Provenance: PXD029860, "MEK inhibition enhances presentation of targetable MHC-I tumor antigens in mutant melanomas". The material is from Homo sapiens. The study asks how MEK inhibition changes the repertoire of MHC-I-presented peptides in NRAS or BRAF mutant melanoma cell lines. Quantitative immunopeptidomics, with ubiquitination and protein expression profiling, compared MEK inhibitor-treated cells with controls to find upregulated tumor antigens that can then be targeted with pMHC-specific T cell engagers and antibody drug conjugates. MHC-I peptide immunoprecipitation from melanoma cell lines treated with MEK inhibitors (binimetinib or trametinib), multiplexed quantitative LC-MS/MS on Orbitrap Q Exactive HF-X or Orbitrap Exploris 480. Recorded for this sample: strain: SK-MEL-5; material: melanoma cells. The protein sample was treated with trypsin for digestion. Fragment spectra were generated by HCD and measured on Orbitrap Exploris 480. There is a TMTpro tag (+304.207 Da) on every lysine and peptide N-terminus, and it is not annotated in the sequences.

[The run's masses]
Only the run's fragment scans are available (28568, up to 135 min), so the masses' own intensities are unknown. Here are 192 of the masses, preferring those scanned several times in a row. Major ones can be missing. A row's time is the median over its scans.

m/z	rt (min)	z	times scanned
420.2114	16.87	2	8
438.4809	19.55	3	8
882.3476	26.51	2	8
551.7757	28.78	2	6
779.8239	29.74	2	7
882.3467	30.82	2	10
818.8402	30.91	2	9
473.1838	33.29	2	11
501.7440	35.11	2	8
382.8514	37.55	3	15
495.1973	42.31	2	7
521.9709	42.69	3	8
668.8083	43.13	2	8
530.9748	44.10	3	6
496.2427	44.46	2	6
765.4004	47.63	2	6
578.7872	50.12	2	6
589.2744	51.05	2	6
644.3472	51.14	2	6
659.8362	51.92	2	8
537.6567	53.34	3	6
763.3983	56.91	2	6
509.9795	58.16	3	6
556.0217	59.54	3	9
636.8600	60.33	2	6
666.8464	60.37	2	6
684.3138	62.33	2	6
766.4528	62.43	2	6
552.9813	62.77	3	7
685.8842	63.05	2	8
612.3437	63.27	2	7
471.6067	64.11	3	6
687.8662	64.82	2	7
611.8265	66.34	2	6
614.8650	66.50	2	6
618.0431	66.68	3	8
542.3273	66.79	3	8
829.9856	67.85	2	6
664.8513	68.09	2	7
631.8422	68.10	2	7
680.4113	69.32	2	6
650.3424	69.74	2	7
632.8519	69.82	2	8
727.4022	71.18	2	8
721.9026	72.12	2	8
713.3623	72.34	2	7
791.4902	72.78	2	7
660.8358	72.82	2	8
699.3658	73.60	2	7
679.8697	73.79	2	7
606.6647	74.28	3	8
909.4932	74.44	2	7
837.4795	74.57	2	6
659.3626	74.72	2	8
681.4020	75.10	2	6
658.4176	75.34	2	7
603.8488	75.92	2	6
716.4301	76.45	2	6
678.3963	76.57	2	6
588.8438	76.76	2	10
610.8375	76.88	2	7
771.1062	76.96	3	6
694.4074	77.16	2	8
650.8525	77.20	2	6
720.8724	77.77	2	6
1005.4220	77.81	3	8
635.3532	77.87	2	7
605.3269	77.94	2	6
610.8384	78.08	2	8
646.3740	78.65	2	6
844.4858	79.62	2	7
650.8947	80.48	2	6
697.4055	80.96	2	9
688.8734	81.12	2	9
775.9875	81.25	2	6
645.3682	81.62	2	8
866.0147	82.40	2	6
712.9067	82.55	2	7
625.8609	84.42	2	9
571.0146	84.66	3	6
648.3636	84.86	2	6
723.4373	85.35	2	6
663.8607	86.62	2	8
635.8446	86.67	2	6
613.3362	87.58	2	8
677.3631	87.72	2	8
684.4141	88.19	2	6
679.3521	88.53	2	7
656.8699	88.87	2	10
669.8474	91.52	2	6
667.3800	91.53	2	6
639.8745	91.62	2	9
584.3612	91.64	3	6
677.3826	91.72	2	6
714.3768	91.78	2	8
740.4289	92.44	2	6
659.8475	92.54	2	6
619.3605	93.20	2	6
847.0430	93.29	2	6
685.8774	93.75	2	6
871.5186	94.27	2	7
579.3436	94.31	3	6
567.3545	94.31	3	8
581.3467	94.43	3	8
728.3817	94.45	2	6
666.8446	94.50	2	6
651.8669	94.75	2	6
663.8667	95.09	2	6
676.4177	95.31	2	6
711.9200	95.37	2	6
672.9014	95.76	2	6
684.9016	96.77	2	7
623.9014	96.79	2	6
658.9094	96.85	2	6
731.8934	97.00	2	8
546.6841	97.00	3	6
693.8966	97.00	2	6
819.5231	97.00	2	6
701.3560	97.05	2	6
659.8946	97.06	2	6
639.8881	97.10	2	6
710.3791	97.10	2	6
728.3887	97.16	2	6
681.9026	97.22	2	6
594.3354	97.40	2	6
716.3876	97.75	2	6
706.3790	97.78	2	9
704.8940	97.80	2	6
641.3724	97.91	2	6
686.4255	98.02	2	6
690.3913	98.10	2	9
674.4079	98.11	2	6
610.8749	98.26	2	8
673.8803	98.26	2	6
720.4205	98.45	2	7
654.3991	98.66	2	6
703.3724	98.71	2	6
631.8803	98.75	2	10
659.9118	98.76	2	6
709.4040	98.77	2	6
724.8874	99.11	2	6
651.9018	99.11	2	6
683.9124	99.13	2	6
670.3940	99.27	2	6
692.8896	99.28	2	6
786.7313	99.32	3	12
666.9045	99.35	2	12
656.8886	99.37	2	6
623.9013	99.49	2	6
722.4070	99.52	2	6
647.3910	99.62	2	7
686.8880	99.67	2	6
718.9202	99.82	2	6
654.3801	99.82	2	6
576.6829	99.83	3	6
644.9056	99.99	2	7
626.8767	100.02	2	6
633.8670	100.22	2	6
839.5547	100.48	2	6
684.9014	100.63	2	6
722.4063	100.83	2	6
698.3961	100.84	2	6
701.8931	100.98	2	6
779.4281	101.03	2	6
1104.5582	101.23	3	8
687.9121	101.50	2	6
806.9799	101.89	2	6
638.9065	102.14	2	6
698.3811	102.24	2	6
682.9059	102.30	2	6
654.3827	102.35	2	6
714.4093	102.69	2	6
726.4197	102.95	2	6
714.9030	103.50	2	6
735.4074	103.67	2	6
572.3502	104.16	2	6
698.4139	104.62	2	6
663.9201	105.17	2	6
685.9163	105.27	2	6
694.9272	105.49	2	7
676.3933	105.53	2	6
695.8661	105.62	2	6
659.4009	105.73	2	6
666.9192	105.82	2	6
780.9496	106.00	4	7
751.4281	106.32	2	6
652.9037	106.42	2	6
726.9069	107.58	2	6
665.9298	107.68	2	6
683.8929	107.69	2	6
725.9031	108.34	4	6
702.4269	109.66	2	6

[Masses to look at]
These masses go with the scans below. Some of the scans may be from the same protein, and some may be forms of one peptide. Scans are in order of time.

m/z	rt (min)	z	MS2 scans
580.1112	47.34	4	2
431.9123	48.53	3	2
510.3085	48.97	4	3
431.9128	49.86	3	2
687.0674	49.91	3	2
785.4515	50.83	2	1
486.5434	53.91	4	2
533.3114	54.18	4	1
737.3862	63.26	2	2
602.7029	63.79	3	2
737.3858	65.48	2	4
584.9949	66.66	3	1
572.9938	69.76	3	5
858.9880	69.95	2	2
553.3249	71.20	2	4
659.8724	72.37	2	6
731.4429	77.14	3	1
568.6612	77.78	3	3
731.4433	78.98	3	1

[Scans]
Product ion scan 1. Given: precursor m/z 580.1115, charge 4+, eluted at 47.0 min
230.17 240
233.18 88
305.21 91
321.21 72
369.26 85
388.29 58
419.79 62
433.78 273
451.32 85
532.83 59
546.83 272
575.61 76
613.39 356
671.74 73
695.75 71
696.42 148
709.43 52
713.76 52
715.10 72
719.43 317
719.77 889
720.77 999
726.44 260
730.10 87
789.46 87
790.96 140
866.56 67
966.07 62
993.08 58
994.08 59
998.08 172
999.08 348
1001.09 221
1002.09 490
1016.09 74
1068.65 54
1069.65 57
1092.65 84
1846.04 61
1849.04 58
Peak identities:
305.21  cleaved tag
369.26  b1(2+)
433.78  b2(2+)
451.32  y1
546.83  b4(2+)
575.61  parent-H2O(4+)
613.39  y6(2+)
696.42  y4
726.44  y8(2+)
790.96  y9(2+)
866.56  b2
1092.65  b4
Likeliest peptide: KEPEPKGSTK (prob. 99%)

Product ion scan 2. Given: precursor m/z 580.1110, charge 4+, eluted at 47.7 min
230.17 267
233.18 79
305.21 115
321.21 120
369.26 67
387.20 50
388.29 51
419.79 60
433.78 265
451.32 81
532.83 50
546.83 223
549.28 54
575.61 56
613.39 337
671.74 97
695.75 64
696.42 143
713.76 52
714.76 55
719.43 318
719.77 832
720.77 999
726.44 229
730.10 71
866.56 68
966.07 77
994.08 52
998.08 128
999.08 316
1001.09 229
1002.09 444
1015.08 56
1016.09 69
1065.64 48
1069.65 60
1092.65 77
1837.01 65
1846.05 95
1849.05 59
Same precursor as scan 1. Shared peaks include scan 1's b2, b2(2+), b4, b4(2+), y1, y4, y6(2+) and y8(2+).
Peak identities:
305.21  cleaved tag
369.26  b1(2+)
433.78  b2(2+)
451.32  y1
546.83  b4(2+)
575.61  parent-H2O(4+)
613.39  y6(2+)
696.42  y4
726.44  y8(2+)
866.56  b2
1092.65  b4
Likeliest peptide: KEPEPKGSTK (prob. 99%)

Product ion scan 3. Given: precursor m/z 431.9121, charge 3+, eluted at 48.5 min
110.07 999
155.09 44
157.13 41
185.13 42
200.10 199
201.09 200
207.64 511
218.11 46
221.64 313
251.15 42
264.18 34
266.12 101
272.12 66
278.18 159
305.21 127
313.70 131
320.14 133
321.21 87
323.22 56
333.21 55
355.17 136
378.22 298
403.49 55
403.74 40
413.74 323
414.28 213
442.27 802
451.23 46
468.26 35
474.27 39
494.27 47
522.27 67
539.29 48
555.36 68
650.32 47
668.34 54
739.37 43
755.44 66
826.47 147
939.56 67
Peak identities: nothing assigned
Likeliest peptide: unidentified

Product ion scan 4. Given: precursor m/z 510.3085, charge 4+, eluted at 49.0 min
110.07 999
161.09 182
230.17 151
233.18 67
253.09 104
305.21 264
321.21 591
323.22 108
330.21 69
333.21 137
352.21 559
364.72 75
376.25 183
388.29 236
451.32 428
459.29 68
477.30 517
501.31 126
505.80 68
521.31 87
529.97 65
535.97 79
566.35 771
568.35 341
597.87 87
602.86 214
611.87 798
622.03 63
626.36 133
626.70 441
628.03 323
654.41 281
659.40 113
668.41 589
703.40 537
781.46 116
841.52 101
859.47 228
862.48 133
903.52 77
Peak identities:
110.07  imm. H
253.09  internal HD
305.21  cleaved tag
352.21  y3(2+)
376.25  b1
451.32  y1
459.29  b2-H2O
477.30  b2
505.80  parent-H2O(4+)
521.31  y8(3+)
529.97  b9(3+)
566.35  y2
568.35  b5(2+)
602.86  b6-H2O(2+)
611.87  b6(2+)
659.40  b7-H2O(2+)
668.41  b7(2+)
781.46  y8(2+)
903.52  y5
Likeliest peptide: ATPEKSLHDK (prob. 99%)

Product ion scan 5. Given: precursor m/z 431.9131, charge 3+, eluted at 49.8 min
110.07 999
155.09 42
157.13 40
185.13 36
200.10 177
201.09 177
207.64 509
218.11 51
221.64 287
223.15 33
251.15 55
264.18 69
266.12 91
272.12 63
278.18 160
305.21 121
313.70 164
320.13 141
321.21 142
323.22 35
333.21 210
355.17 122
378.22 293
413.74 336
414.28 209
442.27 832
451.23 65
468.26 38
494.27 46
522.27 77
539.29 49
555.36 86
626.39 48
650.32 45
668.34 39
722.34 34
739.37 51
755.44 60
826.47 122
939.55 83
Peak identities:
221.64  y4(2+)
278.18  y5(2+)
305.21  cleaved tag
313.70  y6(2+)
442.27  y4
555.36  y5
626.39  y6
Likeliest peptide: M[Oxidation]ESALAVPR (prob. 50%)

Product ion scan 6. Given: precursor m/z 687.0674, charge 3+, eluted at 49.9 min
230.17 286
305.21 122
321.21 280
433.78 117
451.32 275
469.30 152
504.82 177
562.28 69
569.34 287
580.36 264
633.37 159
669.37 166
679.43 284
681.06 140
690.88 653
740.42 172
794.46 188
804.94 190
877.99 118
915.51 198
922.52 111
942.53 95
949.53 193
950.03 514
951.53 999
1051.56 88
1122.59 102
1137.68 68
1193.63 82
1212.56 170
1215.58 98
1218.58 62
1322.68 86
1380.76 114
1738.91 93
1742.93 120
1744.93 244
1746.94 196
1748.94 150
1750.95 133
Peak identities:
305.21  cleaved tag
433.78  b2(2+)
451.32  y1
469.30  b3(2+)
504.82  b4(2+)
569.34  b5(2+)
580.36  y2
633.37  b6(2+)
679.43  y3
681.06  parent-H2O(3+)
690.88  b7(2+)
740.42  b8(2+)
794.46  y4
804.94  b9(2+)
922.52  y5
1051.56  y6
1122.59  y7
1137.68  b5
1193.63  y8
1322.68  y9
1380.76  b7
Likeliest peptide: KEAAEQDVEK (prob. 99%)

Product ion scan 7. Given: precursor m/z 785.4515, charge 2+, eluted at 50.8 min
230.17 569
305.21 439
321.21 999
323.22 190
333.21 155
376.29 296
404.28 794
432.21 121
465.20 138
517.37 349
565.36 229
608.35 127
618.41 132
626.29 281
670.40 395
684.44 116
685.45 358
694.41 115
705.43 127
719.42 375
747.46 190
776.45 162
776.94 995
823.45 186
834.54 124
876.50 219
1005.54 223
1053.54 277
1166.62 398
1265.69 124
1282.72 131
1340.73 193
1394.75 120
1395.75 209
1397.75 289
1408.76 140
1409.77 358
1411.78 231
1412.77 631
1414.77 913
Peak identities:
305.21  cleaved tag
376.29  a1
404.28  b1
517.37  b2
565.36  y2
618.41  b3
694.41  y3
719.42  b7(2+)
747.46  b4
776.45  parent-H2O(2+)
776.94  parent-NH3(2+)
823.45  y4
876.50  b5
1005.54  b6
1053.54  y6
1166.62  y7
Likeliest peptide: VITEEEKN (prob. 99%)

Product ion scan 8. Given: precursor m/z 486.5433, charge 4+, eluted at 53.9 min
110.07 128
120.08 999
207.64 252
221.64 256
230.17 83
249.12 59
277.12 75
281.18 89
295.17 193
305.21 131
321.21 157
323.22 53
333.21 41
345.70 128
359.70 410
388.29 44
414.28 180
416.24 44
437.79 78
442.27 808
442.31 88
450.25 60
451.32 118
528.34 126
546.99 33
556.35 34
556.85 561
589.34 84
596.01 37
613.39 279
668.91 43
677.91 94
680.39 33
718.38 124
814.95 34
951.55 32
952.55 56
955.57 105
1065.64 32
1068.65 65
Peak identities:
110.07  imm. H
120.08  imm. F
221.64  b1(2+)
249.12  internal FE-CO
277.12  internal FE
295.17  b2(2+)
305.21  cleaved tag
359.70  b3(2+)
414.28  a1
416.24  b4(2+)
442.27  b1
442.31  y2(2+)
451.32  y1
528.34  y4(2+)
556.85  y5(2+)
589.34  b2
613.39  y6(2+)
668.91  y7-H2O(2+)
677.91  y7(2+)
718.38  b3
Likeliest peptide: HFELGGDKK (prob. 99%)

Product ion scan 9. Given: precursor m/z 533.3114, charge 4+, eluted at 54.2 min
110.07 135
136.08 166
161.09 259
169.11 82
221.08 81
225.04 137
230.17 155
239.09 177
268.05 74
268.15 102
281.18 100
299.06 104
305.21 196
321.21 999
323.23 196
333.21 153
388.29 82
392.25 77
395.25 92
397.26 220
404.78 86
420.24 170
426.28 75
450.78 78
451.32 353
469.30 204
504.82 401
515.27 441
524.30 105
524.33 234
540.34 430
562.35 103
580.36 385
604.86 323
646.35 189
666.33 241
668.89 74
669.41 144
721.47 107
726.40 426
Relative to scan 6, the neutral mass is about 71.04 Da heavier. The peaks in common include that scan's y1 and y2. Moved by the same mass, divided by the ion's charge: scan 6's b2(2+) to 469.30 (b3(2+) here), b3(2+) to 504.82 (b4(2+) here), b4(2+) to 540.34 (b5(2+) here), b5(2+) to 604.86 (b6(2+) here), b6(2+) to 668.89 (b7(2+) here).
Peak identities:
305.21  cleaved tag
404.78  b2(2+)
451.32  y1
469.30  b3(2+)
504.82  b4(2+)
540.34  b5(2+)
562.35  y2-H2O
580.36  y2
604.86  b6(2+)
668.89  b7(2+)
726.40  b8(2+)
Likeliest peptide: AKEAAEQDVEK (prob. 99%)

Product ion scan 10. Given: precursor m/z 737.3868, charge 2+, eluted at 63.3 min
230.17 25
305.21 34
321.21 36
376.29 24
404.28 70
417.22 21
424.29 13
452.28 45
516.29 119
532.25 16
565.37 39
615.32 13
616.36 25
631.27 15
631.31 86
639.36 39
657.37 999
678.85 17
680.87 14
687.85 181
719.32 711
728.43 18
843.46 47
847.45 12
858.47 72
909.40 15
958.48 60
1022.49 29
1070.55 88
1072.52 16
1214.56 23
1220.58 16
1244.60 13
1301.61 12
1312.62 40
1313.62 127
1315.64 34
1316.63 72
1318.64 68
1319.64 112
Peak identities:
305.21  cleaved tag
424.29  a1
452.28  b1
516.29  y4
565.37  b2
631.31  y5
678.85  b8(2+)
728.43  b3
843.46  b4
909.40  y7
958.48  b5
1022.49  y8
1072.52  b6
Likeliest peptide: FLYDDNQRV (prob. 90%)

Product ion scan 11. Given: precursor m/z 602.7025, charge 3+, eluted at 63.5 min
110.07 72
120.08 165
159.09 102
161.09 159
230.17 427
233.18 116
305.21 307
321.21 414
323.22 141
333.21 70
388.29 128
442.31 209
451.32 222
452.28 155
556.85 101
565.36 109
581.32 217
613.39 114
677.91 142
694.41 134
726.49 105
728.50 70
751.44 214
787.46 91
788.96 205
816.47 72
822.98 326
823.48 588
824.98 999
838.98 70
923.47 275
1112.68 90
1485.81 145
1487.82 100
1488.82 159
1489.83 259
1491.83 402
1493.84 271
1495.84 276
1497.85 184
Against scan 8, the neutral mass is about 137.06 Da lighter. Recurring here: that scan's y1, y2(2+), y5(2+), y6(2+) and y7(2+). Moved by the same mass: that scan's b2 to 452.28 (b1 here), b3 to 581.32 (b2 here).
Peak identities:
120.08  imm. F
305.21  cleaved tag
442.31  y2(2+)
451.32  y1
452.28  b1
556.85  y5(2+)
581.32  b2
613.39  y6(2+)
677.91  y7(2+)
694.41  b3
923.47  b6
1112.68  y5
Likeliest peptide: FELGGDKK (prob. 99%)

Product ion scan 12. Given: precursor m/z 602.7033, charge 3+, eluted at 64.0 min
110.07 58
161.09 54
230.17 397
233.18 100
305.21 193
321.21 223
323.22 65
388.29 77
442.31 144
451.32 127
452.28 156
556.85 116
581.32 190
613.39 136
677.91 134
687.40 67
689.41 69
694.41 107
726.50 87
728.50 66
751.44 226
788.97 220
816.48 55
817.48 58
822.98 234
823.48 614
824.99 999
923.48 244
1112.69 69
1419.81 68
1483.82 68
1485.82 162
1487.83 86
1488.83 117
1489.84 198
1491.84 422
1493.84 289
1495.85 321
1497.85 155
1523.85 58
The same precursor as scan 11. Shared peaks include that scan's b3, b6, y1, y2(2+), y5, y5(2+), y6(2+) and y7(2+).
Peak identities:
305.21  cleaved tag
442.31  y2(2+)
451.32  y1
452.28  b1
556.85  y5(2+)
581.32  b2
613.39  y6(2+)
677.91  y7(2+)
694.41  b3
923.48  b6
1112.69  y5
Likeliest peptide: FELGGDKK (prob. 99%)

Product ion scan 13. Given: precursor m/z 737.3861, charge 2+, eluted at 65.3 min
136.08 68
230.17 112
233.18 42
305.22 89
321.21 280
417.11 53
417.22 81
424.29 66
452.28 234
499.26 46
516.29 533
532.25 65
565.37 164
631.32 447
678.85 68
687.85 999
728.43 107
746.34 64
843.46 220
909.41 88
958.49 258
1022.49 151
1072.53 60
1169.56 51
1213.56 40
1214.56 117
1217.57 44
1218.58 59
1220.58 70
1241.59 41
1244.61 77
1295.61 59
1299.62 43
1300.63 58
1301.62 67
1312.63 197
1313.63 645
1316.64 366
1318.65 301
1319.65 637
Same precursor as scan 10, but 2 min later. The peaks in common include that scan's b4, b5, b6, b8(2+), y4, y5, y7 and y8.
Peak identities:
136.08  imm. Y
305.22  cleaved tag
424.29  a1
452.28  b1
499.26  y4-NH3
516.29  y4
565.37  b2
631.32  y5
678.85  b8(2+)
728.43  b3
746.34  y6
843.46  b4
909.41  y7
958.49  b5
1022.49  y8
1072.53  b6
Likeliest peptide: FLYDDNQRV (prob. 99%)

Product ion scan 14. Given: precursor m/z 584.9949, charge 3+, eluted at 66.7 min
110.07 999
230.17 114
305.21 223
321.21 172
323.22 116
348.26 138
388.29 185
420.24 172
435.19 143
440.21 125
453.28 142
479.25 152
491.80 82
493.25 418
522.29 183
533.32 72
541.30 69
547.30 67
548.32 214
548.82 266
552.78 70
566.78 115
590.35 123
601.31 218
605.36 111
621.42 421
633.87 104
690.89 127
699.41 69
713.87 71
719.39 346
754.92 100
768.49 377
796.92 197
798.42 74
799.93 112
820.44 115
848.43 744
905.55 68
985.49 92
Peak identities:
110.07  imm. H
305.21  cleaved tag
420.24  b1
453.28  y5(2+)
493.25  b6(2+)
533.32  b2
566.78  b7(2+)
590.35  b3
621.42  y3
719.39  b4
768.49  y4
820.44  a5
848.43  b5
905.55  y5
985.49  b6
Likeliest peptide: DLGEEHFKGL (prob. 99%)

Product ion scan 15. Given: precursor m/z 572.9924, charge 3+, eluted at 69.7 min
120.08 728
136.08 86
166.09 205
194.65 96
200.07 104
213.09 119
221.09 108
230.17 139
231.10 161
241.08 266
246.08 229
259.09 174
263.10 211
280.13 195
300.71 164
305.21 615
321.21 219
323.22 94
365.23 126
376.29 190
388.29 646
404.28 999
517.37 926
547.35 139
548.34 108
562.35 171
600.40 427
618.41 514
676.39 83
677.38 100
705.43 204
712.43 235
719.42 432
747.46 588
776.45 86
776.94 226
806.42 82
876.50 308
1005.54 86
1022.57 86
Against scan 7, the neutral mass is about 147.07 Da heavier. Recurring here: that scan's b1, b2, b3, b4, b5, b6 and b7(2+). Moved by the same mass: scan 7's y2 to 712.43 (y3 here).
Peak identities:
120.08  imm. F
166.09  y1
213.09  internal TE-H2O
231.10  internal TE
241.08  internal EE-H2O
259.09  internal EE
263.10  y2-NH3
280.13  y2
305.21  cleaved tag
376.29  a1
404.28  b1
517.37  b2
547.35  internal KN
562.35  internal EK
600.40  b3-H2O
618.41  b3
676.39  internal EKN
712.43  y3
719.42  b7(2+)
747.46  b4
776.45  b8(2+)
876.50  b5
1005.54  b6
Likeliest peptide: VITEEEKNF (prob. 99%)

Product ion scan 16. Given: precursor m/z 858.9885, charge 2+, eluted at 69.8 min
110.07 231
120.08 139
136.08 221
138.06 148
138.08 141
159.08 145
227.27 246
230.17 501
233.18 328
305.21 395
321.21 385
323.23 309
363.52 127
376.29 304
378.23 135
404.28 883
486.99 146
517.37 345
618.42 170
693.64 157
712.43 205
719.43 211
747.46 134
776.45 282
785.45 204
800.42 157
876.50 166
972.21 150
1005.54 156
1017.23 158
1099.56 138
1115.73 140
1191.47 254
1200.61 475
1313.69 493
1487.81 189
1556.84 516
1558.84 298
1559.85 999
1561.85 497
Same neutral mass as scan 15, at another charge and at about the same time. Recurring here: that scan's b2, b3, b4, b5, b6, b7(2+), b8(2+) and y3.
Peak identities:
120.08  imm. F
305.21  cleaved tag
376.29  a1
404.28  b1
517.37  b2
618.42  b3
712.43  y3
719.43  b7(2+)
747.46  b4
776.45  b8(2+)
876.50  b5
1005.54  b6
1099.56  y6
1200.61  y7
1313.69  y8
Likeliest peptide: VITEEEKNF (prob. 99%)

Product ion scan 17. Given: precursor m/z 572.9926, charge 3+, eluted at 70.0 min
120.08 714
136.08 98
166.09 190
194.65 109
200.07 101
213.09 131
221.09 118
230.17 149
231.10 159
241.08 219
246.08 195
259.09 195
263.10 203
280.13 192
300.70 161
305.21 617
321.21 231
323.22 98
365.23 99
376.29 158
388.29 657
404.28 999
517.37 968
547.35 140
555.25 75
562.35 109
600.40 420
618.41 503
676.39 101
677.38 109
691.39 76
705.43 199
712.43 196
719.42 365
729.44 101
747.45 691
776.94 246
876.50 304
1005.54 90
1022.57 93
The same precursor as scan 15 and at about the same time. The peaks in common include that scan's b3, b4, b5, b6, b7(2+), y1, y2 and y3.
Peak identities:
120.08  imm. F
166.09  y1
213.09  internal TE-H2O
231.10  internal TE
241.08  internal EE-H2O
259.09  internal EE
263.10  y2-NH3
280.13  y2
305.21  cleaved tag
376.29  a1
404.28  b1
517.37  b2
547.35  internal KN
562.35  internal EK
600.40  b3-H2O
618.41  b3
676.39  internal EKN
691.39  internal EEK
712.43  y3
719.42  b7(2+)
729.44  b4-H2O
747.45  b4
876.50  b5
1005.54  b6
Likeliest peptide: VITEEEKNF (prob. 99%)

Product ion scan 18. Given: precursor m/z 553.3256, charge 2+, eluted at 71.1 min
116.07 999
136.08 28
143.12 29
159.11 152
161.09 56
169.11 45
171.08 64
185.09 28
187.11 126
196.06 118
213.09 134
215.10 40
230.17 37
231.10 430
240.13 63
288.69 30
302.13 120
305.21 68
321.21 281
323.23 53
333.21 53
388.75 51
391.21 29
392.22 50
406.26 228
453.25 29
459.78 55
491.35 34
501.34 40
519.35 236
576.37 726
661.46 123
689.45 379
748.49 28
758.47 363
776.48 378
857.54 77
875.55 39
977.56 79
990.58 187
Peak identities:
116.07  y1
159.11  internal SV-CO
187.11  internal SV
213.09  y2-H2O
215.10  internal VD
231.10  y2
302.13  internal SVD
305.21  cleaved tag
406.26  b1
491.35  a2
501.34  b2-H2O
519.35  b2
576.37  b3
661.46  a4
689.45  b4
748.49  a5
758.47  b5-H2O
776.48  b5
857.54  b6-H2O
875.55  b6
990.58  b7
Likeliest peptide: TIGISVDP (prob. 99%)

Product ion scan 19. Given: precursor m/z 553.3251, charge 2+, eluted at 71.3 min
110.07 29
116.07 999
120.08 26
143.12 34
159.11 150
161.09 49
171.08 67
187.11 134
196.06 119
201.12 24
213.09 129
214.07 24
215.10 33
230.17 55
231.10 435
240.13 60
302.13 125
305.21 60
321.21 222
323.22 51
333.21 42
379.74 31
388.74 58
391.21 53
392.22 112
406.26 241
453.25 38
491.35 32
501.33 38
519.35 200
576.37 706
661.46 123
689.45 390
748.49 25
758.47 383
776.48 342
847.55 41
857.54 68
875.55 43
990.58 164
The same precursor as scan 18 and at about the same time. Recurring here: that scan's b2, b3, b4, b5, b6, b7, y1 and y2.
Peak identities:
116.07  y1
159.11  internal SV-CO
187.11  internal SV
201.12  internal IS
213.09  y2-H2O
215.10  internal VD
231.10  y2
302.13  internal SVD
305.21  cleaved tag
406.26  b1
491.35  a2
501.33  b2-H2O
519.35  b2
576.37  b3
661.46  a4
689.45  b4
748.49  a5
758.47  b5-H2O
776.48  b5
847.55  a6
857.54  b6-H2O
875.55  b6
990.58  b7
Likeliest peptide: TIGISVDP (prob. 99%)

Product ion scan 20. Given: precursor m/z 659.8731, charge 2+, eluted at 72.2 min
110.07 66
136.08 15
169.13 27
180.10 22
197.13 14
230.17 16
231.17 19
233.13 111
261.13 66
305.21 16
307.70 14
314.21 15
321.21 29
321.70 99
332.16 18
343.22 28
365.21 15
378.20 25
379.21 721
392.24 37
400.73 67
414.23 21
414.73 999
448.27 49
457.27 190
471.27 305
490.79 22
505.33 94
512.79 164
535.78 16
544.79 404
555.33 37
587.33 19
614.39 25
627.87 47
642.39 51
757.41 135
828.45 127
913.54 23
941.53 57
Peak identities:
110.07  imm. H
231.17  y2
233.13  internal IM[Oxidation]-CO
261.13  internal IM[Oxidation]
305.21  cleaved tag
314.21  y3-CH4SO
332.16  internal AIM[Oxidation]
378.20  y3
379.21  b4(2+)
392.24  b1
414.73  b5(2+)
471.27  b6(2+)
505.33  b2
535.78  b7-H2O(2+)
544.79  b7(2+)
614.39  a3
627.87  parent-CH4SO(2+)
642.39  b3
757.41  b4
828.45  b5
913.54  a6
941.53  b6
Likeliest peptide: SLHDAIM[Oxidation]IV (prob. 99%)

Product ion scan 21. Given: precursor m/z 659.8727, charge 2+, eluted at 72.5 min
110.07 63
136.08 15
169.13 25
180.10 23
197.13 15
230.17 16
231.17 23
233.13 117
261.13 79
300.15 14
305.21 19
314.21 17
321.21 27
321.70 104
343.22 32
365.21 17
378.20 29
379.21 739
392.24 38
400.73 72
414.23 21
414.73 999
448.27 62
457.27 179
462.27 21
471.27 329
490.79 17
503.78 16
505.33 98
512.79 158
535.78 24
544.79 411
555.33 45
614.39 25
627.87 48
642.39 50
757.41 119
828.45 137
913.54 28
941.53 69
Same precursor as scan 20 and at about the same time. The peaks in common include that scan's b4(2+), b5, b5(2+), b6, b6(2+), b7(2+), y2 and y3.
Peak identities:
110.07  imm. H
231.17  y2
233.13  internal IM[Oxidation]-CO
261.13  internal IM[Oxidation]
300.15  internal DAI
305.21  cleaved tag
314.21  y3-CH4SO
378.20  y3
379.21  b4(2+)
392.24  b1
414.73  b5(2+)
462.27  b6-H2O(2+)
471.27  b6(2+)
505.33  b2
535.78  b7-H2O(2+)
544.79  b7(2+)
614.39  a3
627.87  parent-CH4SO(2+)
642.39  b3
757.41  b4
828.45  b5
913.54  a6
941.53  b6
Likeliest peptide: SLHDAIM[Oxidation]IV (prob. 99%)

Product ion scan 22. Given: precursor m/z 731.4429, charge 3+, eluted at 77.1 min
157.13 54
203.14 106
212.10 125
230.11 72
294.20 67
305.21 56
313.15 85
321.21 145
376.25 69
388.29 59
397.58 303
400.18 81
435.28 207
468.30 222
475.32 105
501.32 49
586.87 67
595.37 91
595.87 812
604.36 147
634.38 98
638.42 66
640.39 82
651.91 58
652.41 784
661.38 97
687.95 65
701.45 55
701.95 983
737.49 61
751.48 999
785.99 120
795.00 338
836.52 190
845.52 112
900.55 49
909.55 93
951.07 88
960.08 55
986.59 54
Peak identities:
203.14  y2
212.10  internal TQ-H2O
230.11  internal TQ
305.21  cleaved tag
376.25  b1
475.32  b2
586.87  b6-H2O(2+)
595.87  b6(2+)
604.36  b3
652.41  b7(2+)
661.38  b4
701.95  b8(2+)
751.48  b9(2+)
785.99  b10-H2O(2+)
795.00  b10(2+)
836.52  b11-H2O(2+)
845.52  b11(2+)
900.55  b12-H2O(2+)
909.55  b12(2+)
951.07  b13-H2O(2+)
960.08  b13(2+)
986.59  b14-H2O(2+)
Likeliest peptide: AVEGPKLVVSTQTALA (prob. 99%)

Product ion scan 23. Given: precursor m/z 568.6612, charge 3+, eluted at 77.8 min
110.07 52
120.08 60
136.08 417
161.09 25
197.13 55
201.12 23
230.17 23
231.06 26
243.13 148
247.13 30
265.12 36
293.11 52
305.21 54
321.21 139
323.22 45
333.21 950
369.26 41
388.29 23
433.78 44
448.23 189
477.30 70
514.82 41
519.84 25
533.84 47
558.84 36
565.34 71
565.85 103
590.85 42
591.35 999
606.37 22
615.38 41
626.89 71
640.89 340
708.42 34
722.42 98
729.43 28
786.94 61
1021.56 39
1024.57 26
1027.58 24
Peak identities:
136.08  imm. Y
201.12  internal SL
243.13  y2-H2O
265.12  internal YE-CO
293.11  internal YE
305.21  cleaved tag
369.26  b1(2+)
433.78  b2(2+)
477.30  b3(2+)
533.84  b4(2+)
591.35  b5(2+)
640.89  b6(2+)
722.42  b7(2+)
786.94  b8(2+)
Likeliest peptide: KESLDVYEL (prob. 99%)

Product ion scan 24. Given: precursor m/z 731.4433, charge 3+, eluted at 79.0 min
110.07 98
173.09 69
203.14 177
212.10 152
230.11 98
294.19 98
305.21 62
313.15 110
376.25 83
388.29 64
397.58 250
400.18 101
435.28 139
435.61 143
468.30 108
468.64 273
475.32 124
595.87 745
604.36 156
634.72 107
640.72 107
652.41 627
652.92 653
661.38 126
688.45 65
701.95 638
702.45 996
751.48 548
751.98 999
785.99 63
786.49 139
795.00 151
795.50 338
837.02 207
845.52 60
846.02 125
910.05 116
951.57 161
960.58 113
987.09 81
Same precursor as scan 22, but 2 min later. Shared peaks include that scan's b4, b6(2+), b7(2+), b8(2+), b9(2+), b10(2+), b11(2+) and y2.
Peak identities:
173.09  internal TA
203.14  y2
212.10  internal TQ-H2O
230.11  internal TQ
305.21  cleaved tag
376.25  b1
475.32  b2
595.87  b6(2+)
604.36  b3
652.41  b7(2+)
652.92  b7(2+) M+1
661.38  b4
701.95  b8(2+)
702.45  b8(2+) M+1
751.48  b9(2+)
785.99  b10-H2O(2+)
795.00  b10(2+)
845.52  b11(2+)
951.57  b13-NH3(2+)
Likeliest peptide: AVEGPKLVVSTQTALA (prob. 99%)

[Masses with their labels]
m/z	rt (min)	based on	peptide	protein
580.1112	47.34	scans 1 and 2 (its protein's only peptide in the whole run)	KEPEPKGSTK	FEN1 (rests on one peptide)
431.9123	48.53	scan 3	no label	-
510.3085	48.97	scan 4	ATPEKSLHDK	TOP2B
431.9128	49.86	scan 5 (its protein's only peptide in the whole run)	M[Oxidation]ESALAVPR (uncertain)	L3HYPDH, if the peptide is right (rests on one peptide)
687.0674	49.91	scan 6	KEAAEQDVEK	RPL13
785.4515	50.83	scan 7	VITEEEKN	RPL13
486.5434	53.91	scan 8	HFELGGDKK	RPL36A (or a close relative)
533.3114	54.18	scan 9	AKEAAEQDVEK	RPL13
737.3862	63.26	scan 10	FLYDDNQRV	TOP2B (or a close relative)
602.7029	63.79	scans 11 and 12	FELGGDKK	RPL36A (or a close relative)
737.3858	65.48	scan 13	FLYDDNQRV	TOP2B (or a close relative)
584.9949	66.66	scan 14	DLGEEHFKGL	ALB of Bos taurus, a contaminant
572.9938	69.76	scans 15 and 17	VITEEEKNF	RPL13
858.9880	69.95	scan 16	VITEEEKNF	RPL13
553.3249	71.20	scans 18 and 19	TIGISVDP	RPL13
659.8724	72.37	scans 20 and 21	SLHDAIM[Oxidation]IV	CCT7
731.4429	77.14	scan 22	AVEGPKLVVSTQTALA	ALB of Bos taurus, a contaminant
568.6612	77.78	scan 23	KESLDVYEL	ASAH1
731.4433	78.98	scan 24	AVEGPKLVVSTQTALA	ALB of Bos taurus, a contaminant

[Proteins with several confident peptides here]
- Scans 4, 10 and 13: 2 peptides of DNA topoisomerase 2-beta (TOP2B, Q02880). These scans cover residues 849-857 and 1430-1439 of its 1626 residues. 1 of the peptides could also come from a close relative.
- Scans 6, 7, 9, 15, 16, 17, 18 and 19: 5 peptides of Large ribosomal subunit protein eL13 (RPL13, P26373). These scans cover residues 93-100, 168-176 and 199-209 of its 211 residues.
- Scans 8, 11 and 12: 2 peptides of Large ribosomal subunit protein eL42 (RPL36A, P83881). These scans cover residues 90-98 of its 106 residues. Each could also come from a close relative.
- Scans 14, 22 and 24: 2 peptides of Albumin (ALB, P02769, Bos taurus), a common contaminant. These scans cover residues 37-46 and 592-607 of its 607 residues.